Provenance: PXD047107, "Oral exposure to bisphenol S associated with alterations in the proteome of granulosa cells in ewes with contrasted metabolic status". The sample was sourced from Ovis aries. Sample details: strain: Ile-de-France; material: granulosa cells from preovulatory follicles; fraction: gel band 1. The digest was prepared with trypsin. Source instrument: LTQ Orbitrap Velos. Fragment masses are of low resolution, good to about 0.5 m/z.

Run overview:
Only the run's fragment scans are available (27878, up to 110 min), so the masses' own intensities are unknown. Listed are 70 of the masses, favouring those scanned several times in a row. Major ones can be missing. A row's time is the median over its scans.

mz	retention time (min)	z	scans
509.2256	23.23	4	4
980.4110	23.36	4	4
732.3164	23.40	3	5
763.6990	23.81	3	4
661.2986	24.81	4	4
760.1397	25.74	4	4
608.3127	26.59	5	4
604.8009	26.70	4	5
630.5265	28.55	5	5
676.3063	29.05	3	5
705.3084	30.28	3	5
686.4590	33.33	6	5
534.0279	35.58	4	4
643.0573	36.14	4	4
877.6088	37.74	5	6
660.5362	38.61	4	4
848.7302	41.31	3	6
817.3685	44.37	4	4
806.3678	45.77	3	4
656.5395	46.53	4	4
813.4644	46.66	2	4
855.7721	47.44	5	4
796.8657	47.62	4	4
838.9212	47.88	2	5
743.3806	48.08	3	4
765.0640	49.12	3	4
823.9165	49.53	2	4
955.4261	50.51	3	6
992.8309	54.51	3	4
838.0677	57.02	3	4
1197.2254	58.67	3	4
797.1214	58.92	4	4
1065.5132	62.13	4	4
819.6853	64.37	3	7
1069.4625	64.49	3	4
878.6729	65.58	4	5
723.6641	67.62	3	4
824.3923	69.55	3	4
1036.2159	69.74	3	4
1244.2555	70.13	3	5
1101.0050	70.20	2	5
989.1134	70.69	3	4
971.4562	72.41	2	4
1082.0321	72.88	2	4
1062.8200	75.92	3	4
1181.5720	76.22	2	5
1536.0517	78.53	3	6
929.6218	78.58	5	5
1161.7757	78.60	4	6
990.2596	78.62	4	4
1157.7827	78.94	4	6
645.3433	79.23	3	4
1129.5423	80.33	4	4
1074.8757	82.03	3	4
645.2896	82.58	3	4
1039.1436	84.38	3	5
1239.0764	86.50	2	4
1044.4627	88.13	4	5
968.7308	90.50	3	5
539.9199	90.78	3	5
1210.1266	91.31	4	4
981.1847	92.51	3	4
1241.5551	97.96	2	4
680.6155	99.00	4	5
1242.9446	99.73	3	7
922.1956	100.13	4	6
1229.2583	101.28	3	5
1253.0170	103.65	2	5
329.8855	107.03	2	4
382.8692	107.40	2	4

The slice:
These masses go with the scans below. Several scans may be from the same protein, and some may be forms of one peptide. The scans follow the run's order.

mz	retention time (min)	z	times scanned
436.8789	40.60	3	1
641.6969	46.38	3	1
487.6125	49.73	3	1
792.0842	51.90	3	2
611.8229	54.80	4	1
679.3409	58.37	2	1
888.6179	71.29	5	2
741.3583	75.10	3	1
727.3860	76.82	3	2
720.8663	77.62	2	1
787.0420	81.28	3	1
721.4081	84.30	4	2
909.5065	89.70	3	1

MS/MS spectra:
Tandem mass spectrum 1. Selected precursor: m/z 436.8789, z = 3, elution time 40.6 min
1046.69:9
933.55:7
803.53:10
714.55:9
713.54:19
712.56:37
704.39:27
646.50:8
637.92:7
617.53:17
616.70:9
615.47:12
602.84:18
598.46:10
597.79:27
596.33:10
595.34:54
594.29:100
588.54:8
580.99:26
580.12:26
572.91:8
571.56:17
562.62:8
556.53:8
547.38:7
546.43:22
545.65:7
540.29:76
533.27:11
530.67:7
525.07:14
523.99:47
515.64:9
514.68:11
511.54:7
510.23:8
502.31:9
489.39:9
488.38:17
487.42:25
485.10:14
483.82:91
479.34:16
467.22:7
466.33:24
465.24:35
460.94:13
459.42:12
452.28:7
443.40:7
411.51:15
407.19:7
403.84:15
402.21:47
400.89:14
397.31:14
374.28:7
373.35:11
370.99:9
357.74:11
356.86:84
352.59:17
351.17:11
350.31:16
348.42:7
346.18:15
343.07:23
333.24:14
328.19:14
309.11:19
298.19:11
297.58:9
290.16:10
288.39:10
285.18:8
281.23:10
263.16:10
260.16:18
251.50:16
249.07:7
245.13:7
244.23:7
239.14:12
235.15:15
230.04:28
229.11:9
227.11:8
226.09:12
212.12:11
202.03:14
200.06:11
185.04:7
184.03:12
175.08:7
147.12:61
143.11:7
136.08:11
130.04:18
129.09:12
Potential peptides:
1. NDLYVSDAFHK	high, 99%
Labelled peaks:
y1	147.12
y4	502.31
y5^2	309.11
y6	704.39
y6^2	352.59
y7	803.53
y7^2	402.21
y8^2	483.82
y9^2	540.29
y10^2	597.79
b2	230.04
b3	343.07
y1-H2O	129.09
y1-NH3	130.04
b2-H2O	212.12
b10-H2O^2	572.91
a2	202.03
Imm-Y	136.08

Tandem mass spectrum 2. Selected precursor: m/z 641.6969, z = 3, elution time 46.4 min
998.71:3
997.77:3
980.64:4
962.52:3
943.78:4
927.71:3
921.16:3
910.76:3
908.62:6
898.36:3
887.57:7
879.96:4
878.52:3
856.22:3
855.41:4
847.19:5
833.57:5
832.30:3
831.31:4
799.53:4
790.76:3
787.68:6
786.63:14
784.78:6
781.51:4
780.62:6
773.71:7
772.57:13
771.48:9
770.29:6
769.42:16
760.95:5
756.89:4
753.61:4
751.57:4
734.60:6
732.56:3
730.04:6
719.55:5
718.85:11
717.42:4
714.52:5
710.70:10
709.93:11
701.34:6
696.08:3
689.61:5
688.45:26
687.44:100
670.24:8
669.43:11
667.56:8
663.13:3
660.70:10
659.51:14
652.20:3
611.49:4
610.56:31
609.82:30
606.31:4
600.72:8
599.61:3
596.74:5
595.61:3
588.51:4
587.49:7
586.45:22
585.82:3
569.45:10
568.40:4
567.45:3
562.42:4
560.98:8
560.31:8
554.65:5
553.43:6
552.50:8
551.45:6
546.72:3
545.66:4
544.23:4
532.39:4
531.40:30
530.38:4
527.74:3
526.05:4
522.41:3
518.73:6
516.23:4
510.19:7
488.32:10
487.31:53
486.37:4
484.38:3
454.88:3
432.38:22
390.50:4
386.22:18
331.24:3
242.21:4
Potential peptides:
1. SRPVINIQQTVTVTPNR	high, 99%
Labelled peaks:
y3	386.22
y4	487.31
y5	586.45
y6	687.44
y7	786.63
y8	887.57
b6	667.56
b7	780.62
b8	908.62
b13^2	718.85
b11-H2O^2	609.82
b13-H2O^2	709.93
b10^2 or y5-NH3	569.45
b12^2 or y6-H2O	669.43
b14^2 or y7-NH3	769.42
y4 13C	488.32
y5 13C	587.49
y6 13C	688.45
b7 13C	781.51
y7 13C	787.68

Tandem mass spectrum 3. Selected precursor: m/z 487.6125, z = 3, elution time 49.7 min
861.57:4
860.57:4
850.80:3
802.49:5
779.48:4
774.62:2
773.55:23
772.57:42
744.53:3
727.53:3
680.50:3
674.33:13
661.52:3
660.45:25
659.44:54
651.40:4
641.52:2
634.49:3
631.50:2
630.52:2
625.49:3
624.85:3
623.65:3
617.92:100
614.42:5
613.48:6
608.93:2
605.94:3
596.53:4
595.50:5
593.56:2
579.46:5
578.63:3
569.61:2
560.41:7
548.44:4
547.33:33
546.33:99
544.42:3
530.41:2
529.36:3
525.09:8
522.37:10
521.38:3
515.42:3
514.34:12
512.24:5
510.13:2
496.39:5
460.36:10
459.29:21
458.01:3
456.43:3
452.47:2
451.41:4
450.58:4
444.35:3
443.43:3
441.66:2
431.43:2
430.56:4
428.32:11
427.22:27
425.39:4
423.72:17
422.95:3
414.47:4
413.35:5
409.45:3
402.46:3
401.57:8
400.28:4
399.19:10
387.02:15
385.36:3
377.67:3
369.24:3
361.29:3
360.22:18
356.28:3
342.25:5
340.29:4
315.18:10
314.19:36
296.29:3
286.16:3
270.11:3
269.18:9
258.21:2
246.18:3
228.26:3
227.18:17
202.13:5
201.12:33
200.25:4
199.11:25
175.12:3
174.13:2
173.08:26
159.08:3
Potential peptides:
1. ILDAVVAQEPLHR	high, 98%
Labelled peaks:
y1	175.12
y4	522.37
y5	651.40
y6	779.48
y9^2	525.09
y11^2	617.92
y12^2	674.33
b2	227.18
b3	342.25
b4	413.35
b5	512.24
a2	199.11
a3	314.19

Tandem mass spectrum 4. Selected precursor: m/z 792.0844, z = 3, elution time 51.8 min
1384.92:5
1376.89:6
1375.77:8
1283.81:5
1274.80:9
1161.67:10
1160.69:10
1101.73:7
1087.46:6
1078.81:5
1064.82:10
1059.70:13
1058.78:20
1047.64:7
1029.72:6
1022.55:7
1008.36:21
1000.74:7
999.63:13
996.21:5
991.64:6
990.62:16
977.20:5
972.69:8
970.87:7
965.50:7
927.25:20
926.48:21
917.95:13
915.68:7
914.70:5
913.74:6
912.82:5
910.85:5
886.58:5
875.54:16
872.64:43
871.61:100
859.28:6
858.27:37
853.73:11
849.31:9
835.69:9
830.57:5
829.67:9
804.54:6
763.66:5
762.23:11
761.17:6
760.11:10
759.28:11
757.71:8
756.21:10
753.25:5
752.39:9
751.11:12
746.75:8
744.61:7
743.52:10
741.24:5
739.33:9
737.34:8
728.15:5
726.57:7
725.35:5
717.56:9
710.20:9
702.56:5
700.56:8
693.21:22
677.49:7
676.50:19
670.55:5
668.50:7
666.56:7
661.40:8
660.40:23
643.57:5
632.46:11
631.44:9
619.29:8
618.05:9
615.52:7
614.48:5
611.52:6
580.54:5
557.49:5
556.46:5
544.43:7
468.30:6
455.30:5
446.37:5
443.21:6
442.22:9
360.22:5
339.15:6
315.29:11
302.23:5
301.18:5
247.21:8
Potential peptides:
1. VFIYHGSAN(deam)GINTKPTQVLEGK	high, 98%
Labelled peaks:
y4	446.37
y8	871.61
y9	999.63
y13	1384.92
y13^2	693.21
y16^2	829.67
y17^2	858.27
y18^2	926.48
y18^3	618.05
y19^2	1008.36
y20^2	1064.82
y20^3	710.20
y21^3	759.28
b2	247.21
b3	360.22
b5	660.40
b6	717.56
b7	804.54
b8	875.54
b9	990.62
b10	1047.64
b11	1160.69
b12	1274.80
b13	1375.77
b14^2	752.39
b17^2	915.68
y3-H2O	315.29
a5	632.46
b14-H2O^2 or b21^3	743.52
b5 13C	661.40
y8 13C	872.64
b9 13C	991.64
y9 13C	1000.74
b13 13C	1376.89

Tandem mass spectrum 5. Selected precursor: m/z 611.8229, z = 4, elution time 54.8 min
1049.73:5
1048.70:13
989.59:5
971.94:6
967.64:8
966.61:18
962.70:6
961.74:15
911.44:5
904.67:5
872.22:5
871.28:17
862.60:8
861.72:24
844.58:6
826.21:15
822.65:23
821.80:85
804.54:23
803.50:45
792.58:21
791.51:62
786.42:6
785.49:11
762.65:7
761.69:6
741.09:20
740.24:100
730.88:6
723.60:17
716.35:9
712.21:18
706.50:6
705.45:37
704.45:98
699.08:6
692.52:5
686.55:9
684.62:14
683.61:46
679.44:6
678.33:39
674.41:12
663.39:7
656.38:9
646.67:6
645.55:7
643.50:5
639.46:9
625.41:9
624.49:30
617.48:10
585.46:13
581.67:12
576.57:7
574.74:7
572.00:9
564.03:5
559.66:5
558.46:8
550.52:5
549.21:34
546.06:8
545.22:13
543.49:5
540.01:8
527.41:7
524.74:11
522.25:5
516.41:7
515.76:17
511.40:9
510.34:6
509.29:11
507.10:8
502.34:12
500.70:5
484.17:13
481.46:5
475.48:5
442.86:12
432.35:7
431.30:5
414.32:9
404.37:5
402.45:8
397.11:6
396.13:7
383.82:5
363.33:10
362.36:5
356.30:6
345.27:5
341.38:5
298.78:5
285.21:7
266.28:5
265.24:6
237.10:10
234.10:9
Relative to scan 1, the neutral mass is about 1135.65 Da heavier. Recurring here: that scan's y4, y6 and y7.
Potential peptides:
1. SRLPGIVAEGRNDLYVSDAFHK	high, 99%
Labelled peaks:
y3	431.30
y4	502.34
y5	617.48
y6	704.45
y7	803.50
y8	966.61
y14^2	826.21
y15^2	861.72
b5	511.40
b6	624.49
b7	723.60
b13^2	683.61
b14^2	740.24
b15^2	821.80
b16^2	871.28
y3-NH3	414.32
y7-H2O	785.49
b13-H2O^2	674.41
b6 13C	625.41
y6 13C	705.45
y7 13C	804.54

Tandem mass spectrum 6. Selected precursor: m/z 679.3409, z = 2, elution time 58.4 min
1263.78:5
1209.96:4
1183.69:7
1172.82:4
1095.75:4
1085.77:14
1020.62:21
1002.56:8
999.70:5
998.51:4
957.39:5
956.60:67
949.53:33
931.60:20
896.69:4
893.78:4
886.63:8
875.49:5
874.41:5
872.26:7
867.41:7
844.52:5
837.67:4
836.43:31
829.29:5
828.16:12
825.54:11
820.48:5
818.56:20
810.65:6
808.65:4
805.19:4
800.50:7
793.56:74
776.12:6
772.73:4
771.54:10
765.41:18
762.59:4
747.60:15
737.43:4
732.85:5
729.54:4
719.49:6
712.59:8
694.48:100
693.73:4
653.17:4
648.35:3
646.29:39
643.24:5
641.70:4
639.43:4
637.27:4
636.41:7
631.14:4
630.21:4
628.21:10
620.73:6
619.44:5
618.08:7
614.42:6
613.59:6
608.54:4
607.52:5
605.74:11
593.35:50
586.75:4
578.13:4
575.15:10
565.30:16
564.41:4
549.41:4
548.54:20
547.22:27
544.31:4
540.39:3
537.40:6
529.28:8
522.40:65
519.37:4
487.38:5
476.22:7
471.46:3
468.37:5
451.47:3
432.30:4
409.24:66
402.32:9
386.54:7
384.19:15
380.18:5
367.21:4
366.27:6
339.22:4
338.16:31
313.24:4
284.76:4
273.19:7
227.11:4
Potential peptides:
1. GGASEYVTALAYR	high, 99%
Labelled peaks:
y2	338.16
y3	409.24
y4	522.40
y5	593.35
y6	694.48
y7	793.56
y8	956.60
y9	1085.77
b4	273.19
b5	402.32
b6	565.30
b8	765.41
b9	836.43
b10	949.53
b11	1020.62
b12	1183.69
b5-H2O	384.19
b6-H2O	547.22
b7-H2O	646.29
b9-H2O	818.56
b10-H2O	931.60
b11-H2O	1002.56
a7	636.41
a8	737.43

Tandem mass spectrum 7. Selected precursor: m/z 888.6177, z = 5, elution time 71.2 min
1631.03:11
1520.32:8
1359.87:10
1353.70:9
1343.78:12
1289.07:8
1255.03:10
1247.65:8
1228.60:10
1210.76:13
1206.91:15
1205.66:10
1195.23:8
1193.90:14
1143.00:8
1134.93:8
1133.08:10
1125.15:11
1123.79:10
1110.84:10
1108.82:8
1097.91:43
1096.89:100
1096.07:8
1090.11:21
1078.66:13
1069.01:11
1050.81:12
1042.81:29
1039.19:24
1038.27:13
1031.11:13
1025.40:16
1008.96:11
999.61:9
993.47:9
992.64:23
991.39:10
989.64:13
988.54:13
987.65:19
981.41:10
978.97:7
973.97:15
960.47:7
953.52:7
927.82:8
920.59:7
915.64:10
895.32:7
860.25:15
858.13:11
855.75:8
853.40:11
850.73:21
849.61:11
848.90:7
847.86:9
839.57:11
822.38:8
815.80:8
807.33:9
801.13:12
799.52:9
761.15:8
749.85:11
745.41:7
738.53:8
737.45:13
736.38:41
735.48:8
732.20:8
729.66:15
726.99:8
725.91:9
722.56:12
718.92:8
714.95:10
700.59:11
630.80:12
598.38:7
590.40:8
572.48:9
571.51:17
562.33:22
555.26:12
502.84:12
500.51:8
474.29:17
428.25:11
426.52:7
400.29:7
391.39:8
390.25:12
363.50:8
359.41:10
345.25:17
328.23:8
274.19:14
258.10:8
Potential peptides: unidentified

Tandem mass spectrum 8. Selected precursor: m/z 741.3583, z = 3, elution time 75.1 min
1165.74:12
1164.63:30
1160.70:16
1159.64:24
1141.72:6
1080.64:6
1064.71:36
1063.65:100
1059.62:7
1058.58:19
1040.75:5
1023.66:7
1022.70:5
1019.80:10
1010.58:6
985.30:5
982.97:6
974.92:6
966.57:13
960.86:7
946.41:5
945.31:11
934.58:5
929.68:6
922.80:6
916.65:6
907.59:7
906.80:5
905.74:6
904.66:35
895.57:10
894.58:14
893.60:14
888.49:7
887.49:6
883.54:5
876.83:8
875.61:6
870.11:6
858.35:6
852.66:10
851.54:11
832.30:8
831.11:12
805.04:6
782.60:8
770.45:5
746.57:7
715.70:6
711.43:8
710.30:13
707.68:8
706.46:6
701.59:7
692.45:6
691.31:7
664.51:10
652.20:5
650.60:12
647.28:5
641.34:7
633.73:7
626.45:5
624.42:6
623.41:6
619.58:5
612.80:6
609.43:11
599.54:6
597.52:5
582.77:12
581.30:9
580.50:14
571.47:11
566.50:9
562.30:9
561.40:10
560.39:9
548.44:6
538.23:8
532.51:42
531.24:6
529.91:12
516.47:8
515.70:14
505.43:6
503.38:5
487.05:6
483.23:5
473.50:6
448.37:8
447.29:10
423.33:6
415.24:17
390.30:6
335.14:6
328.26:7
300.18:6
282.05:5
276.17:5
Potential peptides:
1. SPDDPNRYITPDELADLYK	high, 99%
Labelled peaks:
y3	423.33
y5	609.43
y7	851.54
y8	966.57
y9	1063.65
y9^2	532.51
y10	1164.63
y10^2	582.77
y15^2	904.66
y17^2	1019.80
b3	300.18
b4	415.24
b9	1058.58
b9^2	529.91
b10	1159.64
b10^2	580.50
b9 13C	1059.62
y9 13C	1064.71
b10 13C	1160.70
y10 13C	1165.74

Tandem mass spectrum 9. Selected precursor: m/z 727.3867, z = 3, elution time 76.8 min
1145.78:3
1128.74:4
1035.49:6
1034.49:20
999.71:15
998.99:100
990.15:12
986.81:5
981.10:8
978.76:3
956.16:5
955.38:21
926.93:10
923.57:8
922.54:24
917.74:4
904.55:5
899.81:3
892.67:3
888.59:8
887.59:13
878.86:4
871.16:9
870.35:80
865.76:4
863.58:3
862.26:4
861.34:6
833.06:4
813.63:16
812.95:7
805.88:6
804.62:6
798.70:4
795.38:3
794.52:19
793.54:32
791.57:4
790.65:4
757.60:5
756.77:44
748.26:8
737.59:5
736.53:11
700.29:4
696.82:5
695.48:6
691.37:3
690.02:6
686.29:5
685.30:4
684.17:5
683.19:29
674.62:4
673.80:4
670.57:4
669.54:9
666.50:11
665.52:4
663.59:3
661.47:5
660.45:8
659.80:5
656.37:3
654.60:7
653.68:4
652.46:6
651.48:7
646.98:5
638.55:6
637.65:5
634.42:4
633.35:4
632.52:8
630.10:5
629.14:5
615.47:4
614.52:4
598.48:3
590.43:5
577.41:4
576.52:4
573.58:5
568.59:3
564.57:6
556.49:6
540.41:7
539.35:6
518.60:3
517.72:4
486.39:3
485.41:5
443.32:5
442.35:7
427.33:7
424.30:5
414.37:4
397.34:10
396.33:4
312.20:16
Potential peptides:
1. LASGINLFTNNLEGPVLDHR	high, 99%
Labelled peaks:
y2	312.20
y3	427.33
y4	540.41
y6	736.53
y7	793.54
y7^2	397.34
y8	922.54
y11^2	632.52
y12^2	683.19
y13^2	756.77
y15^2	870.35
y16^2	926.93
y17^2	955.38
y18^2	998.99
y18^3	666.50
y19^2	1034.49
b5	442.35
b6	556.49
b7	669.54
b11	1145.78
y8-H2O	904.55
b5-H2O	424.30
b7-H2O	651.48
b7 13C	670.57
y6 13C	737.59
y7 13C	794.52
y8 13C	923.57

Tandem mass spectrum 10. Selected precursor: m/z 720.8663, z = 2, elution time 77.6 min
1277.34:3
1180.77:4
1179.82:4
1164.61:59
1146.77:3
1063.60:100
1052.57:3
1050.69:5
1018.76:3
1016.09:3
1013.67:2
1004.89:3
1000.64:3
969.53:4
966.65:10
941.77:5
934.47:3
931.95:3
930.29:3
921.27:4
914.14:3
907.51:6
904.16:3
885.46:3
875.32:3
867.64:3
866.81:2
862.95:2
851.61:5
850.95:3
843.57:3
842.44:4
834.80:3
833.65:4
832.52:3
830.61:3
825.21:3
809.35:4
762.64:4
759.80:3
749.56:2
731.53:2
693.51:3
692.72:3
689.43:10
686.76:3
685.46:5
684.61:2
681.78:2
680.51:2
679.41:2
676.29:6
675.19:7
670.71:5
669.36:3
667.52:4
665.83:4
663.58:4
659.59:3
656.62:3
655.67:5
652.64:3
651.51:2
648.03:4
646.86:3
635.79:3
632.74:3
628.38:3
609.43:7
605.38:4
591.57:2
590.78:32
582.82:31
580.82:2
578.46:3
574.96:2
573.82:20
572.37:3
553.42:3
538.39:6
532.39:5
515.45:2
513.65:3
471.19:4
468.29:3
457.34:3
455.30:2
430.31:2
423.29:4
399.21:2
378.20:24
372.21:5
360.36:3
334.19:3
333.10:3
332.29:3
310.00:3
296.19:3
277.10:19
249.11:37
Against scan 8, the neutral mass is about 781.34 Da lighter. Shared peaks include that scan's y3, y5, y7, y8, y9, y10 and y10^2. Shifted by that mass: scan 8's b9 to 277.10 (b2 here), b10 to 378.20 (b3 here).
Potential peptides:
1. YITPDELADLYK	high, 98%
Labelled peaks:
y3	423.29
y4	538.39
y5	609.43
y7	851.61
y8	966.65
y9	1063.60
y10	1164.61
y10^2	582.82
b2	277.10
b3	378.20
b7	832.52
y10-H2O^2	573.82
b3-H2O	360.36
b4-H2O	457.34
b5-H2O	572.37
b8-H2O	885.46
b9-H2O	1000.64
a2	249.11

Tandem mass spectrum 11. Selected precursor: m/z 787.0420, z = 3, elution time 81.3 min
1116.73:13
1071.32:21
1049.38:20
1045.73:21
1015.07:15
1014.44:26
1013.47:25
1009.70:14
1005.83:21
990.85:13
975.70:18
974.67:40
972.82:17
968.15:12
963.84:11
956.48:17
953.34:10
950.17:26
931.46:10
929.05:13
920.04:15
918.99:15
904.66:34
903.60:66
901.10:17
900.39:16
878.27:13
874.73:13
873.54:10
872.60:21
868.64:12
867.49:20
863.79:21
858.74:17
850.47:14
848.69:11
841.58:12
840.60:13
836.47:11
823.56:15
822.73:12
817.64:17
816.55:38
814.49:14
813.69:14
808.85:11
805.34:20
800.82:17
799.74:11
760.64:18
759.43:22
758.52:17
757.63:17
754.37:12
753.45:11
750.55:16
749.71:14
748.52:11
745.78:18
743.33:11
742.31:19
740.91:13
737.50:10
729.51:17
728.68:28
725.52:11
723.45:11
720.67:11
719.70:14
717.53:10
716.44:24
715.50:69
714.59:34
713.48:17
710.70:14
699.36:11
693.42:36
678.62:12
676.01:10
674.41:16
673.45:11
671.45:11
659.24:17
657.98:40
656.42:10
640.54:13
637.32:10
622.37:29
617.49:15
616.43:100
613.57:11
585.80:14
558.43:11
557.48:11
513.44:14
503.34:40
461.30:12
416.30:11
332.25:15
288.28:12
Potential peptides:
1. AFLEVNEEGSEAAASTVISIAGR plus a calcium ion in place of two protons (+37.947 Da), site not determined	fairly high, 90%
Labelled peaks:
y4	416.30
y5	503.34
y6	616.43
y7	715.50
y8	816.55
y9	903.60
y10	974.67
y11	1045.73
y12	1116.73
y19^2	950.17
y21^2	1071.32
b3	332.25
b4	461.30
b6	674.41
b11^2	622.37
b12^2	657.98
b13^2	693.42
b17^2	872.60
b18^2	929.05
b6-H2O	656.42
y6 13C	617.49
y7 13C	716.44
y8 13C	817.64
y9 13C	904.66
y10 13C	975.70

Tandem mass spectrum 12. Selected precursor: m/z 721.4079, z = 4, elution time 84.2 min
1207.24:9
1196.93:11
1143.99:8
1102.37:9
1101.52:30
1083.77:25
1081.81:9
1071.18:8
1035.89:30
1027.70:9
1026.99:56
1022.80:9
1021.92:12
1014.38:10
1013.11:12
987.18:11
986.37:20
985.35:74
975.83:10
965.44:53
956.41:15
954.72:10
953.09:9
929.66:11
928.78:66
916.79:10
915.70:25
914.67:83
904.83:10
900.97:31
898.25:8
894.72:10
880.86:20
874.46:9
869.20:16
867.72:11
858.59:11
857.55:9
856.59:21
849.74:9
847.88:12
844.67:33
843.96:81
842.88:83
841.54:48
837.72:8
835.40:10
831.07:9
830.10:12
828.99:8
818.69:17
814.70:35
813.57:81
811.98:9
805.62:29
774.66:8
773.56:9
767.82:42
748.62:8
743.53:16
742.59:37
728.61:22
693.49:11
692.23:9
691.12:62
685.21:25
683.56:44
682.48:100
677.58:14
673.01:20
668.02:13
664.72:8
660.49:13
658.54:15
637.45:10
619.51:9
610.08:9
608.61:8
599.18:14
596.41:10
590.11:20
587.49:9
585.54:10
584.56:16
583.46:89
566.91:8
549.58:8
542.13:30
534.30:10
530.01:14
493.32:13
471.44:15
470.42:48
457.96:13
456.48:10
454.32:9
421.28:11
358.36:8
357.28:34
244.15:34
Potential peptides:
1. RVAEGTQVLELPFKGDDITMVLILPK	high, 99%
Labelled peaks:
y2	244.15
y3	357.28
y4	470.42
y5	583.46
y6	682.48
y7	813.57
y8	914.67
y8^2	457.96
y9	1027.70
y16^2	900.97
y17^2	965.44
y19^2	1071.18
b8	841.54
b8^2	421.28
b17^2	928.78
b18^2	985.35
b19^2	1035.89
b19^3	691.12
b21^3	767.82
b22^2	1207.24
b23^3	842.88
y3 13C	358.36
y4 13C	471.44
y5 13C	584.56
y6 13C	683.56
y7 13C	814.70
y8 13C	915.70

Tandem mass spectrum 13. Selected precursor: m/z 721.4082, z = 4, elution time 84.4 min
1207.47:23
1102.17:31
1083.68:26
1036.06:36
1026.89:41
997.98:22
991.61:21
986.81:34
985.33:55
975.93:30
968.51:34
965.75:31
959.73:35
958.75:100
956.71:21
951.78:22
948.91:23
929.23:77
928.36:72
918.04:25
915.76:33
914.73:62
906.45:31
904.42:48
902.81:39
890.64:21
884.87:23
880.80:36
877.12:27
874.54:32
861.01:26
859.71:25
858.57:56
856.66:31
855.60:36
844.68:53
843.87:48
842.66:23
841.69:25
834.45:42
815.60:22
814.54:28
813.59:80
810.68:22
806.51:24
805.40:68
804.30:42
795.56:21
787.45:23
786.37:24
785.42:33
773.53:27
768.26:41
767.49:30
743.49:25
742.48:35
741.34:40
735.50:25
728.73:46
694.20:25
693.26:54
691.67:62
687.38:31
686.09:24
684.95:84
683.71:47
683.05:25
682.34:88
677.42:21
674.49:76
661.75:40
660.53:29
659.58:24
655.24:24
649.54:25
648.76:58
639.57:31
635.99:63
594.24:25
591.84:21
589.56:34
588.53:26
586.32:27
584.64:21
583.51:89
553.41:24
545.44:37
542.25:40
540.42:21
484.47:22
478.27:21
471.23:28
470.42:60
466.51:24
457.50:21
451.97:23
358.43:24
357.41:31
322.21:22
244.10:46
Same precursor as scan 12 and at about the same time. Shared peaks include that scan's b22^2, y2, y3, y4, y5, y6, y7 and y8.
Potential peptides:
1. RVAEGTQVLELPFKGDDITMVLILPK	high, 99%
Labelled peaks:
y2	244.10
y3	357.41
y4	470.42
y5	583.51
y6	682.34
y7	813.59
y8	914.73
b8	841.69
b10	1083.68
b18^2	985.33
b22^2	1207.47
b24^3	880.80
y14^2 or y7-H2O	795.56
y5 13C	584.64
y7 13C	814.54
y8 13C	915.76

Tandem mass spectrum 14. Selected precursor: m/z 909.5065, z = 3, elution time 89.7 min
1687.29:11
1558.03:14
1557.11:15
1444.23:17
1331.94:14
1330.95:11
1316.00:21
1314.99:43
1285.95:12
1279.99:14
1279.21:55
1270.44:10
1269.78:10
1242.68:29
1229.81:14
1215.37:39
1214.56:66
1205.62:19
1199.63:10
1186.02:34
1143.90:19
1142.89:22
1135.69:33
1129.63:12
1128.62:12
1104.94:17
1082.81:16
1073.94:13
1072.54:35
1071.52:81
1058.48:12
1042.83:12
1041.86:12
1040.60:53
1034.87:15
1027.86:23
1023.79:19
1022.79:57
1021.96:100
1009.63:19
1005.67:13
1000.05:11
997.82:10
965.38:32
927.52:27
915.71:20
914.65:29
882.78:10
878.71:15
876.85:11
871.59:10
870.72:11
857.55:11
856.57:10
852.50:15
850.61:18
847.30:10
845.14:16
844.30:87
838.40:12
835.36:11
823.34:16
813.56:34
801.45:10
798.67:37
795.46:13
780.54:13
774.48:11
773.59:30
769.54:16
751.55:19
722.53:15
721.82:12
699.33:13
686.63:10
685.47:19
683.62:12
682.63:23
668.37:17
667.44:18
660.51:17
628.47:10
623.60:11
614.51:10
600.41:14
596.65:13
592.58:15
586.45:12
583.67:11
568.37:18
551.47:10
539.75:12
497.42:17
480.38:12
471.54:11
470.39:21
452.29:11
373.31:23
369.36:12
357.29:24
Compared with scan 12, the neutral mass is about 156.10 Da lighter. Recurring here: that scan's y4, y5, y6, y7, y8, y9, y17^2 and y19^2. Moved by the same mass, divided by the ion's charge: that scan's b8 to 685.47 (b7 here), b17^2 to 850.61 (b16^2 here).
Potential peptides:
1. VAEGTQVLELPFKGDDITMVLILPK	high, 99%
Labelled peaks:
y4	470.39
y5	583.67
y6	682.63
y7	813.56
y8	914.65
y9	1027.86
y10	1142.89
y15^2	844.30
y17^2	965.38
y18^2	1021.96
y19^2	1071.52
y22^2	1214.56
y24^3	876.85
b6	586.45
b7	685.47
b8	798.67
b9	927.52
b10	1040.60
b16^2	850.61
b6-H2O	568.37
b7-H2O	667.44
b8-H2O	780.54
y3 or b4	357.29
y14^2 or y7-H2O	795.46
y21^2 or b22^2	1186.02
y6 13C	683.62
b7 13C	686.63
y8 13C	915.71
y10 13C	1143.90

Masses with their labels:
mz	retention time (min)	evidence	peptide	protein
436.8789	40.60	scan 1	NDLYVSDAFHK	SERPINC1
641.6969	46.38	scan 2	SRPVINIQQTVTVTPNR	ITGA6
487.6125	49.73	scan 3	ILDAVVAQEPLHR	116 kDa U5 small nuclear ribonucleoprotein component (A0A6P3EDN7)
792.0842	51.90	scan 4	VFIYHGSAN(deam)GINTKPTQVLEGK	ITGA6
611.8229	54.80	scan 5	SRLPGIVAEGRNDLYVSDAFHK	SERPINC1
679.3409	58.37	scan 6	GGASEYVTALAYR	Complement component C8 beta chain (A0A836ACY8)
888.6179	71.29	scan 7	unlabelled	-
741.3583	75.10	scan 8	SPDDPNRYITPDELADLYK	phosphopyruvate hydratase (A0A836A8M8)
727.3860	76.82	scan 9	LASGINLFTNNLEGPVLDHR	Complement component C8 beta chain (A0A836ACY8)
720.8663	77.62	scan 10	YITPDELADLYK	phosphopyruvate hydratase (A0A836A8M8)
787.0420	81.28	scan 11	AFLEVNEEGSEAAASTVISIAGR with a calcium ion in place of two protons (+37.947 Da) (unlocalised)	SERPINC1
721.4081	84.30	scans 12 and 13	RVAEGTQVLELPFKGDDITMVLILPK	SERPINC1
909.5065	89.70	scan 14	VAEGTQVLELPFKGDDITMVLILPK	SERPINC1

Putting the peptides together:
- Scans 1, 5, 11, 12, 13 and 14: 5 peptides of Antithrombin-III (SERPINC1, P32262). These scans cover residues 295-320 and 382-426 of its 465 residues.
- Scans 2 and 4: 2 peptides of Integrin subunit alpha 6 (ITGA6, A0AC11AQJ2). These scans cover residues 446-467 and 503-519 of its 1130 residues.
- Scans 6 and 9: 2 peptides of Complement component C8 beta chain (JEQ12_000385, A0A836ACY8). These scans cover residues 775-794 and 1029-1041 of its 1190 residues.
- Scans 8 and 10: 2 peptides of phosphopyruvate hydratase (JEQ12_003735, A0A836A8M8). These scans cover residues 280-298 of its 451 residues.